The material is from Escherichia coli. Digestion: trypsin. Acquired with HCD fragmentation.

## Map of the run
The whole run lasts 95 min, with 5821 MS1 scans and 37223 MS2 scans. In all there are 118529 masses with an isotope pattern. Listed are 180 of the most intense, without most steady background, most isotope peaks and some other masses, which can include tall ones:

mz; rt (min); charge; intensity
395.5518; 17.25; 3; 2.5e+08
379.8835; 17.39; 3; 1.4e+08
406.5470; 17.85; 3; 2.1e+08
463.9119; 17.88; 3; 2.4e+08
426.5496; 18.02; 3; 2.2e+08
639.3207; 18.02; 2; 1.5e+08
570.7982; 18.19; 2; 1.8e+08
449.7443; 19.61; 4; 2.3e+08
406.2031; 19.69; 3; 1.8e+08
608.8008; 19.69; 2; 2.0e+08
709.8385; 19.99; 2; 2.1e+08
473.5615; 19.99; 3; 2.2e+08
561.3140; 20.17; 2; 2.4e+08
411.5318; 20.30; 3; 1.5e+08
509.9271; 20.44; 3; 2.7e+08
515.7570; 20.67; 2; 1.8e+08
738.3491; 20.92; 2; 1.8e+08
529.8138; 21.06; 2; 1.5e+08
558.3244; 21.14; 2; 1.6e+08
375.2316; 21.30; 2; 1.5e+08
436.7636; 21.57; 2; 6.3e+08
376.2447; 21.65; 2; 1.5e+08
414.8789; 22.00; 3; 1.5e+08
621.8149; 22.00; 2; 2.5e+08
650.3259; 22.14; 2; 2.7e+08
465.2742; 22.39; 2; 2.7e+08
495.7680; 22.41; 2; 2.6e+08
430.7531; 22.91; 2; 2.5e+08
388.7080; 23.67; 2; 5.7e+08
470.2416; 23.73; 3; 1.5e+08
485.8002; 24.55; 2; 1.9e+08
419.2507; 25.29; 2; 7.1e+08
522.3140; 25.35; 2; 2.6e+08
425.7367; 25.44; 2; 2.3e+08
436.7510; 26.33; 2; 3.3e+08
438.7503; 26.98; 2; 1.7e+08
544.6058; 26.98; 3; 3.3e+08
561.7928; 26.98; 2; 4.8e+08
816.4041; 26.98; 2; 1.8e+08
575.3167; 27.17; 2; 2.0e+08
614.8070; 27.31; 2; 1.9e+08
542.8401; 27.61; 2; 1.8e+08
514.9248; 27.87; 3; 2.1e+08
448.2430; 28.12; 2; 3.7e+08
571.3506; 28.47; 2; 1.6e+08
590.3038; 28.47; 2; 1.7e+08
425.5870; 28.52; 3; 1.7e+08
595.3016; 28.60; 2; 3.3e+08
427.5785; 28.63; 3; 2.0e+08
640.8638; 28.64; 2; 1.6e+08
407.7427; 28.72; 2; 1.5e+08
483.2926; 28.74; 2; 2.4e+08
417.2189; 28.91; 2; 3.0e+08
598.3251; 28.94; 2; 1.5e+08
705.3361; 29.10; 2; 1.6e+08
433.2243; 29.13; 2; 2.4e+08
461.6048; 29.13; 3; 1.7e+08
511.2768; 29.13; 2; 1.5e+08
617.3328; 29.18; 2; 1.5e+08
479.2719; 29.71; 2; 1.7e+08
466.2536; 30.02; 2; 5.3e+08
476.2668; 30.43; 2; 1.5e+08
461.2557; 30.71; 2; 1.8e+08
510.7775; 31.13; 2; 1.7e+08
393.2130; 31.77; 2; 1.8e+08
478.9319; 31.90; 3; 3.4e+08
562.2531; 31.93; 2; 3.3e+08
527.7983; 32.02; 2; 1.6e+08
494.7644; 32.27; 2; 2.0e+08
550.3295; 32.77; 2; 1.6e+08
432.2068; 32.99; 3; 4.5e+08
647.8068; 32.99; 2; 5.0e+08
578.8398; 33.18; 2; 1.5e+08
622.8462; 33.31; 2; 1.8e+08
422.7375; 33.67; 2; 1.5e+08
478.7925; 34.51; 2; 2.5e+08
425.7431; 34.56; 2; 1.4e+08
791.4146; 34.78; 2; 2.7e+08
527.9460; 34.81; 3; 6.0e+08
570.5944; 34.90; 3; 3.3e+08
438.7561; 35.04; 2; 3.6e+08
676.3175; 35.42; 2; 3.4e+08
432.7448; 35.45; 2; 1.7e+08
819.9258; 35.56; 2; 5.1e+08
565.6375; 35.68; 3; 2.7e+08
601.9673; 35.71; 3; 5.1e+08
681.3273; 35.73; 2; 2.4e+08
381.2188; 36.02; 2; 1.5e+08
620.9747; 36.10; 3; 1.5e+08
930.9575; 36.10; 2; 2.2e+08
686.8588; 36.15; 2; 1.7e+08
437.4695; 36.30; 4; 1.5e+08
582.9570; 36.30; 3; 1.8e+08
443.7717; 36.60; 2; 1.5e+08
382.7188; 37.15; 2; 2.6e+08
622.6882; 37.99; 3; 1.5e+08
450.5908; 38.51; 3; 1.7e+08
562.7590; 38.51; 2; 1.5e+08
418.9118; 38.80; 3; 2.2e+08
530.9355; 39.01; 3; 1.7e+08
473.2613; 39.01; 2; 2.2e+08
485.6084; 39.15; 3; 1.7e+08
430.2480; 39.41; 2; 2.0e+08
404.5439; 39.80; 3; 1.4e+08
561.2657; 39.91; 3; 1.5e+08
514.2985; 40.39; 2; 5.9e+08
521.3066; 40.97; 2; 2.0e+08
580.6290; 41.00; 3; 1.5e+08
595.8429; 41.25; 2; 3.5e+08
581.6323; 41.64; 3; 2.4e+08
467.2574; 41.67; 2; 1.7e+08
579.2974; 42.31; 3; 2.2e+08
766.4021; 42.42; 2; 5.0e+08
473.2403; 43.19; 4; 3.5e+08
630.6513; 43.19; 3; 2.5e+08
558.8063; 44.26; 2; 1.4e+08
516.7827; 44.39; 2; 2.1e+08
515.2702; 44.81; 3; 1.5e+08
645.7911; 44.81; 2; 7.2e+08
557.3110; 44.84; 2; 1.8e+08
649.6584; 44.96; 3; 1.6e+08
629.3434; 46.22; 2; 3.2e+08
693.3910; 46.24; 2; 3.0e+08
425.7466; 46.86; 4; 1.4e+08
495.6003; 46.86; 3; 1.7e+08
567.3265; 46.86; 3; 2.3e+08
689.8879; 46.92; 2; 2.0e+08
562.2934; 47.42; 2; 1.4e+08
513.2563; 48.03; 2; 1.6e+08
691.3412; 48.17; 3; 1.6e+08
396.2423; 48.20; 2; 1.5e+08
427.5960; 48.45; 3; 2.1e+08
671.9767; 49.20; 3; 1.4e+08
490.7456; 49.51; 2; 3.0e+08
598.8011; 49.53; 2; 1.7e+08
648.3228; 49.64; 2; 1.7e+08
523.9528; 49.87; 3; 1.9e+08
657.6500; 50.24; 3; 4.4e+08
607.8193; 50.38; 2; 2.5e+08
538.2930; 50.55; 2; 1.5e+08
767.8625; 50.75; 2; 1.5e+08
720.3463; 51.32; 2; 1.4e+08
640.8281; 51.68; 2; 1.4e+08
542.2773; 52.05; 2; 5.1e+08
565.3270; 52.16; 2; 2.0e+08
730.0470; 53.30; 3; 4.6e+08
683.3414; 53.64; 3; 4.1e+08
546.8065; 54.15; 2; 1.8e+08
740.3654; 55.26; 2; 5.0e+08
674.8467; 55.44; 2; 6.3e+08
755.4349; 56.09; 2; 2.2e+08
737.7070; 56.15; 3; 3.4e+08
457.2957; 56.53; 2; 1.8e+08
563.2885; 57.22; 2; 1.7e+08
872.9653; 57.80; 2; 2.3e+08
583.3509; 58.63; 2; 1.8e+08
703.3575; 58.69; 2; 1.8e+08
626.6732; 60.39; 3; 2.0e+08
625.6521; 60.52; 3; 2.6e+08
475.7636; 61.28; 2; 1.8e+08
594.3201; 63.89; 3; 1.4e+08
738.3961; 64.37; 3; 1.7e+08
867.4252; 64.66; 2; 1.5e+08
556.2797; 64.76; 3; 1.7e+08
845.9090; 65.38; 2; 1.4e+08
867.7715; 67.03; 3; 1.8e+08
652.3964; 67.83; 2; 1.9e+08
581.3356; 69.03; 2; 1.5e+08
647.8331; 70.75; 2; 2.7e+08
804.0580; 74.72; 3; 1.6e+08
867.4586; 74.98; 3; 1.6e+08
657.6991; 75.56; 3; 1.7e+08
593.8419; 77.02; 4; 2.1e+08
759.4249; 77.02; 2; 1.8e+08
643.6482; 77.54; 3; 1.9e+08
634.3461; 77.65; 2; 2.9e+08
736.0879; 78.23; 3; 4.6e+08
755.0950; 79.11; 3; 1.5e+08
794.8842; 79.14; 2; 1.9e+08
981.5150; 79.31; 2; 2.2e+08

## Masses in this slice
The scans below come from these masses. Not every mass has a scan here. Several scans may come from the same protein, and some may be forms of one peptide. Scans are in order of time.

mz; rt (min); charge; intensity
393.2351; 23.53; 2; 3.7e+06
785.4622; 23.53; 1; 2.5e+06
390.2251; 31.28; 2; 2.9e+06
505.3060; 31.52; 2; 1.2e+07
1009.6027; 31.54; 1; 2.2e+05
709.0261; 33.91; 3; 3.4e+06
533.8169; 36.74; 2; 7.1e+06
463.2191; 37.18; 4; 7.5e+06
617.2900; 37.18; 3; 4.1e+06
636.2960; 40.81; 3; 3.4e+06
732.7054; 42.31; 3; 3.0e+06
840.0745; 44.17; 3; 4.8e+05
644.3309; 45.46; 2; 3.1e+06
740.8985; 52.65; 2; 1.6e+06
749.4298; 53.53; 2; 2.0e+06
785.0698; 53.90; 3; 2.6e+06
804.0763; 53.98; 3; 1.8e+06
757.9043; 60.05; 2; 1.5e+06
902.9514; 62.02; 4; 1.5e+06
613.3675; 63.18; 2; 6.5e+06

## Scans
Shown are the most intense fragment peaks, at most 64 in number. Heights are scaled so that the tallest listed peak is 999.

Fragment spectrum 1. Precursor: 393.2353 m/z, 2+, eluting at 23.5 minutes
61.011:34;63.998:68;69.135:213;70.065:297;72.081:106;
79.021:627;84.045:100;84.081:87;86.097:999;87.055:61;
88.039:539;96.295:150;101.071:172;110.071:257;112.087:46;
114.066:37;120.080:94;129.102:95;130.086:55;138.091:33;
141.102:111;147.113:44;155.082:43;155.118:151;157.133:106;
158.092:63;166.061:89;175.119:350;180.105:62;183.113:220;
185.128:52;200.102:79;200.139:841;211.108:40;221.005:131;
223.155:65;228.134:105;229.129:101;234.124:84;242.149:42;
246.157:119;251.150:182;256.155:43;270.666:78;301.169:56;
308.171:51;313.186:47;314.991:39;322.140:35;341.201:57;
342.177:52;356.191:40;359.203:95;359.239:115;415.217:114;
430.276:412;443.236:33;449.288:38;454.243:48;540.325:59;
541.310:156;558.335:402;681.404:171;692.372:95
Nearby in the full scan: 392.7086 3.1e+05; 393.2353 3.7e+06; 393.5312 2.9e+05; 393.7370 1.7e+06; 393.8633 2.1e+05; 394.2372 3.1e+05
Proposed peptides:
#1 NLQAIAR [very high]
From: Probable L,D-transpeptidase YnhG (ynhG, P76193)
Fragment assignments:
- 86.097: immonium L/I
- 200.139: a2
- 430.276: y4
- 558.335: y5
- 175.119: y1
- 101.071: immonium Q
- 541.310: y5-NH3
- 246.157: y2
- 359.239: y3
- 157.133: int AI-CO
- 228.134: b2
- 229.129: y2-NH3
- 84.045: immonium Q-NH3
- 200.102: int QA
- 158.092: y1-NH3
- 87.055: a1
- 185.128: int AI
- 313.186: int LQA
- 112.087: immonium R-NH3
- 242.149: int LQ
- 211.108: b2-NH3
- 356.191: b3

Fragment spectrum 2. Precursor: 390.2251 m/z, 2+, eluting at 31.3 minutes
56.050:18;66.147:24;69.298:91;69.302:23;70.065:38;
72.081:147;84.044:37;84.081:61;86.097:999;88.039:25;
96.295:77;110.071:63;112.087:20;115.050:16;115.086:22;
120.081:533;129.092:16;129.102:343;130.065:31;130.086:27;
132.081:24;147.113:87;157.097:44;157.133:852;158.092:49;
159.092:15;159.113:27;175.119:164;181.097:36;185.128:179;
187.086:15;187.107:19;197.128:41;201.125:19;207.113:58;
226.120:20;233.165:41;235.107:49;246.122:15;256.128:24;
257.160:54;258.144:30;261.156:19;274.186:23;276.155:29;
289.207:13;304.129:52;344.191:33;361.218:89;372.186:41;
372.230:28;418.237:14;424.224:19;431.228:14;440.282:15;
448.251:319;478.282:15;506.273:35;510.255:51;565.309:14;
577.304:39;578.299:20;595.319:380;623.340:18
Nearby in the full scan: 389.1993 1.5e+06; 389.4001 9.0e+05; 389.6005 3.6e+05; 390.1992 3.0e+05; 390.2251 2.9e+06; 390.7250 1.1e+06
Proposed peptides:
#1 ALFSSVR [very high]
From: Probable L,D-transpeptidase YnhG (ynhG, P76193)
Fragment assignments:
- 86.097: immonium L/I
- 157.133: a2
- 120.081: immonium F
- 595.319: y5
- 448.251: y4
- 185.128: b2
- 175.119: y1
- 72.081: immonium V
- 361.218: y3
- 207.113: int FS-CO
- 257.160: y2-NH3
- 235.107: int FS
- 158.092: y1-NH3
- 577.304: y5-H2O
- 344.191: y3-NH3
- 159.113: int SV-CO
- 274.186: y2
- 112.087: immonium R-NH3
- 187.107: int SV
- 431.228: y4-NH3

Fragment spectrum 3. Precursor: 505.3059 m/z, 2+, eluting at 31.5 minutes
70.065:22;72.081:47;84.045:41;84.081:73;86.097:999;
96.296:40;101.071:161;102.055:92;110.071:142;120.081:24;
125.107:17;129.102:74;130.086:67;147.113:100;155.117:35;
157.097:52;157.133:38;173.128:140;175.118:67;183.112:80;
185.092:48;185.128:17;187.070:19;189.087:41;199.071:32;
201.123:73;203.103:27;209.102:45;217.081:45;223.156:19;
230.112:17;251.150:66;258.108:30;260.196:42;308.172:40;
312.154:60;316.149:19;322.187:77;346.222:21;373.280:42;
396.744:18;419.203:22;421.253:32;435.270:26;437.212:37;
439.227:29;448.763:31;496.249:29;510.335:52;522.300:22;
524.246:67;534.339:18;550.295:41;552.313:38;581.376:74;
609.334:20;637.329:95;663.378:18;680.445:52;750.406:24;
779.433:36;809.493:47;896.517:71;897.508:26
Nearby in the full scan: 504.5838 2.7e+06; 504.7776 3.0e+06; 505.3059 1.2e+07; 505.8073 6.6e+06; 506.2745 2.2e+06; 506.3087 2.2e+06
Proposed peptides:
#1 LSEVAHLLK [very high]
From: Alanine--tRNA ligase (alaS, P00957)
Fragment assignments:
- 86.097: immonium L/I
- 110.071: immonium H
- 173.128: a2
- 147.113: y1
- 637.329: b6
- 102.055: immonium E
- 183.112: b2-H2O
- 322.187: int AHL
- 129.102: y1-H2O
- 581.376: y5
- 201.123: b2
- 84.081: immonium K-NH3
- 896.517: y8
- 130.086: y1-NH3
- 251.150: int HL
- 312.154: b3-H2O
- 680.445: y6
- 510.335: y4
- 809.493: y7
- 72.081: immonium V
- 209.102: int AH
- 217.081: int SE
- 373.280: y3
- 260.196: y2
- 84.045: immonium E-H2O
- 189.087: int SE-CO
- 308.172: int VAH
- 437.212: int EVAH
- 199.071: int SE-H2O
- 421.253: int VAHL
- 448.763: y8++
- 435.270: int AHLL
- 609.334: a6
- 316.149: int SEV
- 223.156: int HL-CO

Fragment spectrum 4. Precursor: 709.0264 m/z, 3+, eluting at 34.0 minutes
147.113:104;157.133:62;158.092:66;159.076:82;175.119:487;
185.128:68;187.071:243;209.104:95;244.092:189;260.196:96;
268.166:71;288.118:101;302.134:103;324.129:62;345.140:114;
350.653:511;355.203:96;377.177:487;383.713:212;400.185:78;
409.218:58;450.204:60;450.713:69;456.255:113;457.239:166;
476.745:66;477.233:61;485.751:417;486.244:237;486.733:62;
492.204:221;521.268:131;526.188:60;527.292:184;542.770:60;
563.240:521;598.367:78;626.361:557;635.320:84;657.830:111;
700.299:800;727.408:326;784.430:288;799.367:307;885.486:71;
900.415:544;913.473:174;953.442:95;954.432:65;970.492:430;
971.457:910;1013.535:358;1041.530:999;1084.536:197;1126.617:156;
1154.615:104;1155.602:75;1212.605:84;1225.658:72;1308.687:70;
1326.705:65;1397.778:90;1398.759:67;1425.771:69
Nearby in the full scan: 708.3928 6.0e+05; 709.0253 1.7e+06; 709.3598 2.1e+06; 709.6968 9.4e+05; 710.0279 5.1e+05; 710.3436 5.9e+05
Proposed peptides:
#1 [Carbamidomethyl]-RIEAVTGEGAIATVHADSDR [low]
#2 RIE[Carbamidomethyl]AVTGEGAIATVHADSDR [very low]
The doubt is over which residue is modified.
From: Alanine--tRNA ligase (alaS, P00957), if the peptide is right
Fragment assignments (first sequence):
- 1041.530: b10
- 971.457: y9
- 700.299: y6
- 626.361: b5
- 900.415: y8
- 563.240: y5
- 350.653: y6++
- 175.119: y1
- 377.177: y3
- 970.492: b9
- 485.751: b9++
- 1013.535: a10
- 727.408: b6
- 799.367: y7
- 784.430: b7
- 187.071: int GE
- 492.204: y4
- 383.713: b7-H2O++
- 1084.536: y10
- 244.092: int GEG
- 527.292: b4
- 913.473: b8
- 457.239: b8++
- 1126.617: a11
- 521.268: b10++
- 345.140: int TGEG
- 456.255: b3
- 1154.615: b11
- 288.118: int TGE
- 355.203: b6-H2O++
- 953.442: y9-H2O
- 209.104: int HA
- 1397.778: a14
- 1212.605: y12
- 159.076: int TG
- 400.185: y7++
- 598.367: a5
- 1225.658: b12
- 1308.687: b13-H2O
- 450.713: y8++
- 1425.771: b14
- 185.128: int AI
- 476.745: b9-H2O++
- 158.092: y1-NH3
- 1326.705: b13
- 954.432: y9-NH3
- 324.129: int HAD
- 157.133: int AI-CO
- 477.233: b9-NH3++
- 542.770: y10++
- 409.218: int ATVH

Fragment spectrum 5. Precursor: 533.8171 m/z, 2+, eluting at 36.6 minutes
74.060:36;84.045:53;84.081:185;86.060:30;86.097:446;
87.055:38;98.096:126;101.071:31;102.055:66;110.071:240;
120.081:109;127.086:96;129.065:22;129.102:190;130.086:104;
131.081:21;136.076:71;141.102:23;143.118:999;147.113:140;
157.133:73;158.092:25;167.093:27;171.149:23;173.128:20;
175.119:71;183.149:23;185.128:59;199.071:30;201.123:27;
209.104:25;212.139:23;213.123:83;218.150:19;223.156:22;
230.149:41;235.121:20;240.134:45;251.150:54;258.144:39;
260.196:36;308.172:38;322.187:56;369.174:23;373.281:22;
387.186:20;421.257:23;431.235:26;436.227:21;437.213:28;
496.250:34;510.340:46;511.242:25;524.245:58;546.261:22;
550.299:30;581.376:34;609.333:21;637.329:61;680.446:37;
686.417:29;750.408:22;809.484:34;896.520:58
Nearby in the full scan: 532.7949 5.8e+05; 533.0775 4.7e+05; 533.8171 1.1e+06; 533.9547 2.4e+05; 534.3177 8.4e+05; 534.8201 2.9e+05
Relative to scan 3, this peptide measures about 57.02 Da heavier. The peaks in common include that scan's y1, y2, y3, y4, y5, y6, y7 and y8. Shifted by that mass: that scan's b2 to 258.144.
Proposed peptides:
#1 [Carbamidomethyl]-LSEVAHLLK [high]
From: Alanine--tRNA ligase (alaS, P00957)
Fragment assignments:
- 143.118: a1
- 86.097: immonium L/I
- 110.071: immonium H
- 129.102: y1-H2O
- 84.081: immonium K-NH3
- 147.113: y1
- 130.086: y1-NH3
- 102.055: immonium E
- 896.520: y8
- 322.187: int AHL
- 251.150: int HL
- 84.045: immonium E-H2O
- 510.340: y4
- 240.134: b2-H2O
- 230.149: a2
- 258.144: b2
- 308.172: int VAH
- 680.446: y6
- 260.196: y2
- 581.376: y5
- 809.484: y7
- 437.213: int EVAH
- 209.104: int AH
- 421.257: int VAHL
- 369.174: b3-H2O
- 373.281: y3
- 223.156: int HL-CO
- 387.186: b3

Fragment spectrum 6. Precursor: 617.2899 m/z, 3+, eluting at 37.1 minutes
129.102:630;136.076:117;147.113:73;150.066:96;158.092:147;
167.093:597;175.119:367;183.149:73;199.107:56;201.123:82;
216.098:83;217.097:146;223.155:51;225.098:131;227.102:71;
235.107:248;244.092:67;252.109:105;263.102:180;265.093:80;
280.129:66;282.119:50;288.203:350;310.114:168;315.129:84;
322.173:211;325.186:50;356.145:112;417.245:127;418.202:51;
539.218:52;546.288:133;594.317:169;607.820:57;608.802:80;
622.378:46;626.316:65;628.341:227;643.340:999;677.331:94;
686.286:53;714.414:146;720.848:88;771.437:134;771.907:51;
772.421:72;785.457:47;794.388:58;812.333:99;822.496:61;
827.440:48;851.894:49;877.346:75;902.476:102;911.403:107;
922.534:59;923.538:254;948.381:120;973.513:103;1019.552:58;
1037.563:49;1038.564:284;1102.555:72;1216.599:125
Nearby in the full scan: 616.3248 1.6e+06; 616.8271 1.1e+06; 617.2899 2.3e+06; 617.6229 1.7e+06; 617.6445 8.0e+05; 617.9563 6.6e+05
Proposed peptides:
#1 FDFSHNEAMKPEEIR [very high]
From: Alanine--tRNA ligase (alaS, P00957)
Fragment assignments:
- 643.340: y5
- 175.119: y1
- 288.203: y2
- 235.107: a2
- 322.173: y5++
- 263.102: b2
- 158.092: y1-NH3
- 771.437: y6
- 546.288: y4
- 225.098: int SH
- 417.245: y3
- 1216.599: y10
- 948.381: b8
- 356.145: int PEE
- 252.109: int HN
- 973.513: y8
- 902.476: y7
- 677.331: y11++
- 720.848: y12++
- 315.129: int NEA
- 216.098: int NE-CO
- 608.802: y10++
- 877.346: b7
- 1102.555: y9
- 227.102: int PE
- 244.092: int NE
- 626.316: y5-NH3
- 794.388: y13++
- 199.107: int PE-CO
- 851.894: y14++
Probable co-eluting peptide: TC[Carbamidomethyl]IHGDQVLAQPLGADR [z=3] - y4 418.202, y6 628.341, b7 812.333, y8 827.440, b8 911.403

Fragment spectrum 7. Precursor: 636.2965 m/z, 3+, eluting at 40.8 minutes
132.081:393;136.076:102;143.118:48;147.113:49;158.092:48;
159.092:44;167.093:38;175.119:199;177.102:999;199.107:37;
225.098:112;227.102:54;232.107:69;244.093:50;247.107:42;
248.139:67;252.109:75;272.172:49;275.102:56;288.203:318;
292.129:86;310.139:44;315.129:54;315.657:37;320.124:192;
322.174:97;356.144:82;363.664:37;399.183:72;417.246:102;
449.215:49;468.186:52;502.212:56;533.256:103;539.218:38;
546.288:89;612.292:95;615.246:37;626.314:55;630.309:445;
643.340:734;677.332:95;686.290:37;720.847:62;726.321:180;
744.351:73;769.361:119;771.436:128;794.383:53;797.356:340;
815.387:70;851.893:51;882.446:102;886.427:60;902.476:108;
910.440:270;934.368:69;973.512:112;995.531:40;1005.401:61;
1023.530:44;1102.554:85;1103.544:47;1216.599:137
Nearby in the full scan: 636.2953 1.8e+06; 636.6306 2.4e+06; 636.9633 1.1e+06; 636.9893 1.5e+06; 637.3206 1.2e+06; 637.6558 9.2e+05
Compared with scan 6, the neutral mass is about 57.02 Da heavier. Recurring here: scan 6's y7, y8, y9, y10, y11++, y12++, y13++ and y14++. Shifted by that mass: that scan's b2 to 320.124, b7 to 934.368, b8 to 1005.401.
Proposed peptides:
#1 [Carbamidomethyl]-FDFSHNEAMKPEEIR [high]
From: Alanine--tRNA ligase (alaS, P00957)
Fragment assignments:
- 177.102: a1
- 643.340: y5
- 288.203: y2
- 175.119: y1
- 320.124: b2
- 1216.599: y10
- 771.436: y6
- 225.098: int SH
- 973.512: y8
- 902.476: y7
- 417.246: y3
- 322.174: y5++
- 677.332: y11++
- 546.288: y4
- 292.129: a2
- 1102.554: y9
- 356.144: int PEE
- 252.109: int HN
- 934.368: b7
- 720.847: y12++
- 1005.401: b8
- 626.314: y5-NH3
- 227.102: int PE
- 315.129: int NEA
- 794.383: y13++
- 468.186: int SHNE
- 851.893: y14++
- 244.093: int NE
- 158.092: y1-NH3
- 199.107: int PE-CO

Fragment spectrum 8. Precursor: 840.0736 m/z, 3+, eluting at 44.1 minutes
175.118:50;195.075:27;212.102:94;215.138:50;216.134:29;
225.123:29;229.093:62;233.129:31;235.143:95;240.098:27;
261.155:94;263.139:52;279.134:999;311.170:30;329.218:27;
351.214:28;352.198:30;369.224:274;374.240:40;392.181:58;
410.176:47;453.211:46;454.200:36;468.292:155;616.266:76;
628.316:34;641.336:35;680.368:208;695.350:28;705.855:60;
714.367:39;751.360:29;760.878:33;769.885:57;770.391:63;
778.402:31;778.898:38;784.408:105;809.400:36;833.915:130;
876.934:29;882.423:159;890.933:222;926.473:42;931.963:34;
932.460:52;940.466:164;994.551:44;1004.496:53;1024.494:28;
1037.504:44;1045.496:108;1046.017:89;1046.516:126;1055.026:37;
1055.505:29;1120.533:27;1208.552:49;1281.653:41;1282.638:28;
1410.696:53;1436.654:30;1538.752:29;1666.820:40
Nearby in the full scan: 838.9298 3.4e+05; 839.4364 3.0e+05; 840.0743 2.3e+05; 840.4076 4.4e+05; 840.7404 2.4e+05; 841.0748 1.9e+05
Proposed peptides:
#1 YVEVHRPLSAEEQQNVQTMPY [very high]
From: Probable L,D-transpeptidase YnhG (ynhG, P76193)
Fragment assignments:
- 279.134: y2
- 890.933: b15++
- 940.466: b16++
- 882.423: b15-NH3++
- 833.915: b14++
- 1046.516: b18-NH3++
- 784.408: b6
- 235.143: a2
- 1046.017: b18-H2O++
- 770.391: b13++ isotope
- 705.855: b12++
- 392.181: b3
- 769.885: b13++
- 1410.696: b12
- 1004.496: b17++
- 932.460: b16-NH3++ isotope
- 263.139: b2
- 410.176: y3
- 994.551: b8
- 1281.653: b11
- 1666.820: b14
- 1055.026: b18++
- 641.336: b11++
- 931.963: b16-NH3++
- 628.316: b5
- 760.878: b13-H2O++
- 1055.505: y18-NH3++
- 1538.752: b13
- 1120.533: b19++

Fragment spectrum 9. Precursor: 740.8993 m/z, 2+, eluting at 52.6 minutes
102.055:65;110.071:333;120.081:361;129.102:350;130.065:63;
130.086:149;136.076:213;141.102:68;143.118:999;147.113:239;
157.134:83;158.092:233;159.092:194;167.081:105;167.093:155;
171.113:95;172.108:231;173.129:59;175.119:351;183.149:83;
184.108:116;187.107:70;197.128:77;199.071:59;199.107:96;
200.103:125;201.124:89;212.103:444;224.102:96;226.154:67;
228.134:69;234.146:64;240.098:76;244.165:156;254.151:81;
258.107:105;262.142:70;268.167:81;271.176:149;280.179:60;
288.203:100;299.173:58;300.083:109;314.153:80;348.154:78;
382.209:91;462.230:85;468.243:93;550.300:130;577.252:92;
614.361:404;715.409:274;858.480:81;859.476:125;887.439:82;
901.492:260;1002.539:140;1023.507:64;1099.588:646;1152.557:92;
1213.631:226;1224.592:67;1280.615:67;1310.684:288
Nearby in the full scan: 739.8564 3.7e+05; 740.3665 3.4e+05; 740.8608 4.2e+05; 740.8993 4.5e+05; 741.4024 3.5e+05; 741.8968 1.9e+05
Proposed peptides:
#1 [Carbamidomethyl]-IPNPTWTPTAGIR [high]
From: Probable L,D-transpeptidase YnhG (ynhG, P76193)
Fragment assignments:
- 143.118: a1
- 1099.588: y10
- 212.103: int PN
- 614.361: y6
- 175.119: y1
- 1310.684: y12
- 715.409: y7
- 901.492: y8
- 158.092: y1-NH3
- 1213.631: y11
- 159.092: immonium W
- 271.176: y2-NH3
- 1002.539: y9
- 550.300: y10++
- 184.108: int PN-CO
- 288.203: y2
- 199.107: int PT
- 171.113: b1
- 382.209: b3
- 462.230: b4-NH3
- 268.167: b2
- 299.173: y6-NH3++

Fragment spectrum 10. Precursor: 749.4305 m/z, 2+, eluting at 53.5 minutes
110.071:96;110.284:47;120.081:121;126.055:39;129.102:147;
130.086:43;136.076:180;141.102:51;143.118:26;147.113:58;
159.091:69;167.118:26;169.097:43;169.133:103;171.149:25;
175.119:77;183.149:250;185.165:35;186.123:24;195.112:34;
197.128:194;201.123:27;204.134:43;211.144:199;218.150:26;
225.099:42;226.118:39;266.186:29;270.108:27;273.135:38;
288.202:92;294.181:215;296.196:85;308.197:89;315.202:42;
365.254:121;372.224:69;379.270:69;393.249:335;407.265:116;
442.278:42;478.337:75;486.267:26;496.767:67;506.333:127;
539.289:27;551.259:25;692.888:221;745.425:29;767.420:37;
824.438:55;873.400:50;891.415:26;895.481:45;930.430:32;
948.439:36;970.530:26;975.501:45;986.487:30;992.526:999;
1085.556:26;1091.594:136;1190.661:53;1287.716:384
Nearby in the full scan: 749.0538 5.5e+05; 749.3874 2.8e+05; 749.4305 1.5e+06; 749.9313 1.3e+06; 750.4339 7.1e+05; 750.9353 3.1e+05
Proposed peptides:
#1 LPPVVPAGPNNPLGR [very high]
From: Probable L,D-transpeptidase YnhG (ynhG, P76193)
Fragment assignments:
- 992.526: y10
- 1287.716: y13
- 393.249: int PPVV
- 183.149: a2
- 692.888: y14++
- 294.181: int PPV
- 211.144: b2
- 197.128: int PV
- 1091.594: y11
- 506.333: b5
- 407.265: b4
- 169.133: int PV-CO
- 308.197: b3
- 296.196: int PVV
- 175.119: y1
- 478.337: a5
- 379.270: a4
- 496.767: y10++
- 824.438: y8
- 1190.661: y12
- 141.102: int PA-CO
- 895.481: y9
- 975.501: y10-NH3
- 169.097: int PA
- 442.278: y4
- 226.118: int PAG
- 767.420: y7
- 195.112: int PP
- 539.289: y5-NH3
- 167.118: int PP-CO
- 551.259: int PAGPNN

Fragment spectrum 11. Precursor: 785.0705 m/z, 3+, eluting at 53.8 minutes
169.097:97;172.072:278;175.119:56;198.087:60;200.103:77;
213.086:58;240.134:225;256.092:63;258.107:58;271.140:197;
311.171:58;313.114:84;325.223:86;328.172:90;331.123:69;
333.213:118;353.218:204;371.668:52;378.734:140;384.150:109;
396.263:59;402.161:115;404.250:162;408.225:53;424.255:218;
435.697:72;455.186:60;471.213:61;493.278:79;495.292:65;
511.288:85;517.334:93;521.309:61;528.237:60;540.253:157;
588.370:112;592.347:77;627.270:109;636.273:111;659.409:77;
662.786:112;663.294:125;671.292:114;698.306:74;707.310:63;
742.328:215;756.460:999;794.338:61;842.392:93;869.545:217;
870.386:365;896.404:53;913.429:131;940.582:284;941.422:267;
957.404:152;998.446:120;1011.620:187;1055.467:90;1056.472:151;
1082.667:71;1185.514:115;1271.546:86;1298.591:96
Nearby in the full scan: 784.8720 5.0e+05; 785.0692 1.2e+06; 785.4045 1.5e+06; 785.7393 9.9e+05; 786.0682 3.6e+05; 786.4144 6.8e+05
Proposed peptides:
#1 GGGRPDMAQAGGTDAAALPAALASVK [very high]
From: Alanine--tRNA ligase (alaS, P00957)
Fragment assignments:
- 756.460: y8
- 870.386: b9
- 940.582: y10
- 172.072: b3
- 941.422: b10
- 240.134: int PAA
- 424.255: int PAALA
- 869.545: y9
- 742.328: b8
- 353.218: int AALP
- 271.140: int AQA
- 1011.620: y11
- 404.250: y4
- 540.253: b6
- 378.734: y8++
- 913.429: a10
- 663.294: b15-H2O++ isotope
- 998.446: b11
- 333.213: y3
- 671.292: b7
- 588.370: y6
- 662.786: b15-H2O++
- 636.273: b14++
- 627.270: b14-H2O++
- 169.097: int PA
- 517.334: y5
- 842.392: a9
- 328.172: b4
- 1055.467: b12
- 1271.546: b14
- 511.288: int PAALAS
- 200.103: int AQ
- 659.409: y7
- 698.306: b16-H2O++
- 435.697: b9++
- 331.123: int GGTD
- 707.310: b16++
- 471.213: b10++
- 528.237: b12++
- 213.086: int PD
- 258.107: int DAA
- 371.668: b8++

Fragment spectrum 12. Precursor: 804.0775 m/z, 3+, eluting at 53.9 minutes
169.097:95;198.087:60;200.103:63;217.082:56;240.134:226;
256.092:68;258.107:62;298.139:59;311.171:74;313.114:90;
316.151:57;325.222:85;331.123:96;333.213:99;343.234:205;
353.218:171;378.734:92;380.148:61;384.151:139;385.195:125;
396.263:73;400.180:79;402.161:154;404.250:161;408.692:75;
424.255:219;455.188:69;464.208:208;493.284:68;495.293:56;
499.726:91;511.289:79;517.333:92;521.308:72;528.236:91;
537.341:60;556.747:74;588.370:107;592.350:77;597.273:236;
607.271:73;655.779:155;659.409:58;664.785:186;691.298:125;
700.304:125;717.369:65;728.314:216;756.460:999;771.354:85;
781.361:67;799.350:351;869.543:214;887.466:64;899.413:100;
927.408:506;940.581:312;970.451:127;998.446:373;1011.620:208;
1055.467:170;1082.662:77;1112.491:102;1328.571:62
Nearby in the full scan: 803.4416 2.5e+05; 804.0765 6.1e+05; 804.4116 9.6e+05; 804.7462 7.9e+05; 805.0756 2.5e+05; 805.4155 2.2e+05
Compared with scan 11, this peptide measures about 57.02 Da heavier. Recurring here: that scan's y5, y6, y7, y8, y8++, y9, y10 and y11. Moved by the same mass, divided by the ion's charge: that scan's b4 to 385.195, b6 to 597.273, b7 to 728.314, b8 to 799.350, b8++ to 400.180.
Proposed peptides:
#1 [Carbamidomethyl]-GGGRPDMAQAGGTDAAALPAALASVK [moderate]
From: Alanine--tRNA ligase (alaS, P00957), if the peptide is right
Fragment assignments:
- 756.460: y8
- 927.408: b9
- 998.446: b10
- 799.350: b8
- 940.581: y10
- 597.273: b6
- 240.134: int PAA
- 424.255: int PAALA
- 728.314: b7
- 869.543: y9
- 1011.620: y11
- 464.208: b9++
- 664.785: b14++
- 353.218: int AALP
- 1055.467: b11
- 404.250: y4
- 655.779: b14-H2O++
- 970.451: a10
- 385.195: b4
- 691.298: b15-H2O++
- 700.304: b15++
- 588.370: y6
- 1112.491: b12
- 899.413: a9
- 333.213: y3
- 331.123: int GGTD
- 169.097: int PA
- 378.734: y8++
- 517.333: y5
- 528.236: b11++
- 499.726: b10++
- 771.354: a8
- 400.180: b8++
- 511.289: int PAALAS
- 1082.662: y12
- 556.747: b12++
- 607.271: b13++
- 200.103: int AQ
- 258.107: int DAA
- 1328.571: b14
- 659.409: y7
- 217.082: int TD

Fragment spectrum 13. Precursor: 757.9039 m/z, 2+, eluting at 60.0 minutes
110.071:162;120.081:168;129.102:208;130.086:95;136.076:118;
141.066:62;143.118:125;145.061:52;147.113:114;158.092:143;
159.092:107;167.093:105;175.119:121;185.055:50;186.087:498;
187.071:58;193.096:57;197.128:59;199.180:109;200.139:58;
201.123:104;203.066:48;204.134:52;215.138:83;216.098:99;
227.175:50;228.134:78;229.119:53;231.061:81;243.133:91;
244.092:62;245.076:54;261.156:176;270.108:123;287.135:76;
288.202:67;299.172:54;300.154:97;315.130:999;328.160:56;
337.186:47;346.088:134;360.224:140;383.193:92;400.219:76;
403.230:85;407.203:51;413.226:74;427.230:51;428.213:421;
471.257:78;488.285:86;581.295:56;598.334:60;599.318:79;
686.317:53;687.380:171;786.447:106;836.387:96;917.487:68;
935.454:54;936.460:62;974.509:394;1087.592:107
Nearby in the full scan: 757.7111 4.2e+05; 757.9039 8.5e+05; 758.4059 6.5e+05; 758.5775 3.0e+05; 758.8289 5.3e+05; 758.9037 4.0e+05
Proposed peptides:
#1 [Carbamidomethyl]-AGELIGMVAQQVGGK [moderate]
From: Alanine--tRNA ligase (alaS, P00957), if the peptide is right
Fragment assignments:
- 315.130: b3
- 186.087: b2
- 428.213: b4
- 974.509: y10
- 129.102: y1-H2O
- 261.156: y3
- 687.380: y7
- 158.092: a2
- 360.224: y4
- 147.113: y1
- 199.180: int LI-CO
- 1087.592: y11
- 786.447: y8
- 300.154: int GEL
- 130.086: y1-NH3
- 243.133: int EL
- 488.285: y5
- 215.138: int EL-CO
- 599.318: y6-NH3
- 228.134: int QV
- 471.257: y5-NH3
- 400.219: a4
- 287.135: a3
- 917.487: y9
- 200.139: int QV-CO
- 187.071: int GE
- 328.160: int AQQ
- 299.172: int VAQ
- 204.134: y2
- 427.230: int VAQQ
- 227.175: int LI

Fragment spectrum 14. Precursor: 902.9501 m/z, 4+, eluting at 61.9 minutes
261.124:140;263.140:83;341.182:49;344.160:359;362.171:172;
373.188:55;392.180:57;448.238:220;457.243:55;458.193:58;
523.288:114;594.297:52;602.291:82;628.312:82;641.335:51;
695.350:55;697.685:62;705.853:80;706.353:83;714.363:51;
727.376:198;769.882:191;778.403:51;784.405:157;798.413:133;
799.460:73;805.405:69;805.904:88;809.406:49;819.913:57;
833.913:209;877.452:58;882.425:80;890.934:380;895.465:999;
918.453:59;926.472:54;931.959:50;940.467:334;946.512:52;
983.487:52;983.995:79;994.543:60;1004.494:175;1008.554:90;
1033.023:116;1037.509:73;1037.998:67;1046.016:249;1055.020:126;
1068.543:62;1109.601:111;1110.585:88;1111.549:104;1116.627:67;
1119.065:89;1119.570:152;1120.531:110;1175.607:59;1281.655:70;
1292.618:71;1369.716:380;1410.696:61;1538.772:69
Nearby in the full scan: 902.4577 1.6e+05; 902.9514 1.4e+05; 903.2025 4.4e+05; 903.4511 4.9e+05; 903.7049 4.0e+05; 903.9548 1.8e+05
Relative to scan 8, the neutral mass is about 1090.57 Da heavier. Shared peaks include that scan's b13, b13++, b14++, b15++, b16++, b17++, b18++ and b19++. Moved by the same mass: that scan's y2 to 1369.716 (y12 here).
Proposed peptides:
#1 YVEVHRPLSAEEQQNVQTMPYTLPAGFTQFK [very high]
From: Probable L,D-transpeptidase YnhG (ynhG, P76193)
Fragment assignments:
- 895.465: y8
- 1369.716: y12
- 890.934: b15++
- 344.160: int PYT-H2O
- 940.467: b16++
- 1046.016: b18-H2O++
- 448.238: y8++
- 833.913: b14++
- 727.376: y6
- 769.882: b13++
- 1004.494: b17++
- 362.171: int PYT
- 784.405: b6
- 261.124: int PY
- 798.413: y7
- 1055.020: b18++
- 523.288: y4
- 1109.601: y10
- 1120.531: b19++
- 1111.549: b19-H2O++
- 1008.554: y9
- 263.140: b2
- 706.353: b12++ isotope
- 602.291: int PAGFTQ
- 628.312: b5
- 882.425: b15-NH3++
- 705.853: b12++
- 1292.618: b22-NH3++
- 1281.655: b11
- 1538.772: b13
- 1410.696: b12
- 994.543: b8
- 877.452: y8-H2O
- 392.180: b3
- 373.188: int PAGF
- 594.297: b15+++
- 641.335: b11++
- 931.959: b16-NH3++

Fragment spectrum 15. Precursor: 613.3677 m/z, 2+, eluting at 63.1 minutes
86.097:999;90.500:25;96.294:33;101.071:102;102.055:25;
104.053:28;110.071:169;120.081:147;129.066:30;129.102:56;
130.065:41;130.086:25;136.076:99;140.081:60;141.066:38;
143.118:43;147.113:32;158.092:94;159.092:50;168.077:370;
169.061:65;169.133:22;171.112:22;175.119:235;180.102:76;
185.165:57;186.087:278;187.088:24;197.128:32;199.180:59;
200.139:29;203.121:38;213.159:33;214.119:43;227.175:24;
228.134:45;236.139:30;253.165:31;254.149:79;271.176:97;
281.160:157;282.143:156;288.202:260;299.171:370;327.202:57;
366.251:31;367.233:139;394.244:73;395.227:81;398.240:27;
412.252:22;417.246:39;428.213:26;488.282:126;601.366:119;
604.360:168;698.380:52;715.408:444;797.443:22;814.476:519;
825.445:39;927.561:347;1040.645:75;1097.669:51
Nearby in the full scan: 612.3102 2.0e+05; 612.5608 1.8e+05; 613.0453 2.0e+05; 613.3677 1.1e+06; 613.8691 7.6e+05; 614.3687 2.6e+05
Proposed peptides:
#1 QGIIVNLAELR [very high]
From: Probable L,D-transpeptidase YnhG (ynhG, P76193)
Fragment assignments:
- 86.097: immonium L/I
- 814.476: y7
- 715.408: y6
- 168.077: b2-H2O
- 299.171: b3
- 927.561: y8
- 186.087: b2
- 288.202: y2
- 175.119: y1
- 604.360: precursor-H2O++
- 281.160: b3-H2O
- 282.143: b3-NH3
- 488.282: y4
- 601.366: y5
- 101.071: a1
- 271.176: a3
- 158.092: a2
- 395.227: b4-NH3
- 1040.645: y9
- 394.244: b4-H2O
- 169.061: b2-NH3
- 199.180: int II-CO
- 327.202: int IVN
- 185.165: int IV-CO
- 698.380: y6-NH3
- 1097.669: y10
- 228.134: int NL
- 214.119: int VN
- 143.118: int GI-CO
- 417.246: y3
- 213.159: int IV
- 200.139: int NL-CO
- 398.240: int VNLA
- 428.213: int NLAE
- 102.055: immonium E
- 227.175: int II
- 171.112: int GI
- 412.252: b4
- 797.443: y7-NH3

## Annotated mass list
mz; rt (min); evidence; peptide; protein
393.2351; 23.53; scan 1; NLQAIAR; ynhG
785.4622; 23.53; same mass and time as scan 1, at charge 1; NLQAIAR; ynhG
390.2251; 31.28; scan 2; ALFSSVR; ynhG
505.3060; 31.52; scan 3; LSEVAHLLK; alaS
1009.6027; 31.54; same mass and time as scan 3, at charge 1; LSEVAHLLK; alaS
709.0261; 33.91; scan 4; [Carbamidomethyl]-RIEAVTGEGAIATVHADSDR (only a guess); alaS, if the peptide is right
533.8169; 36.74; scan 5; [Carbamidomethyl]-LSEVAHLLK; alaS
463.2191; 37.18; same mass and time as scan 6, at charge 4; FDFSHNEAMKPEEIR; alaS
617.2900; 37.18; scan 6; FDFSHNEAMKPEEIR; alaS
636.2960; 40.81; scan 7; [Carbamidomethyl]-FDFSHNEAMKPEEIR; alaS
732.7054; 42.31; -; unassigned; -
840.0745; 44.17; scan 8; YVEVHRPLSAEEQQNVQTMPY; ynhG
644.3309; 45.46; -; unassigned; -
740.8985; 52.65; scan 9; [Carbamidomethyl]-IPNPTWTPTAGIR; ynhG
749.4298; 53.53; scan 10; LPPVVPAGPNNPLGR; ynhG
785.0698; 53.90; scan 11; GGGRPDMAQAGGTDAAALPAALASVK; alaS
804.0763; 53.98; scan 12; [Carbamidomethyl]-GGGRPDMAQAGGTDAAALPAALASVK (uncertain); alaS, if the peptide is right
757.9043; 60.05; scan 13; [Carbamidomethyl]-AGELIGMVAQQVGGK (uncertain); alaS, if the peptide is right
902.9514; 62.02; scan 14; YVEVHRPLSAEEQQNVQTMPYTLPAGFTQFK; ynhG
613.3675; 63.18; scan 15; QGIIVNLAELR; ynhG

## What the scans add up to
- Scans 1, 2, 8, 9, 10, 14 and 15: 7 peptides of Probable L,D-transpeptidase YnhG (ynhG, P76193). These scans cover residues 50-56, 96-106, 142-154, 164-178, 219-225 and 248-278 of its 334 residues.
- Scans 3, 5, 6, 7 and 11: 3 peptides of Alanine--tRNA ligase (alaS, P00957). These scans cover residues 596-610, 714-722 and 843-868 of its 876 residues. Scans 4, 12 and 13 may belong here too.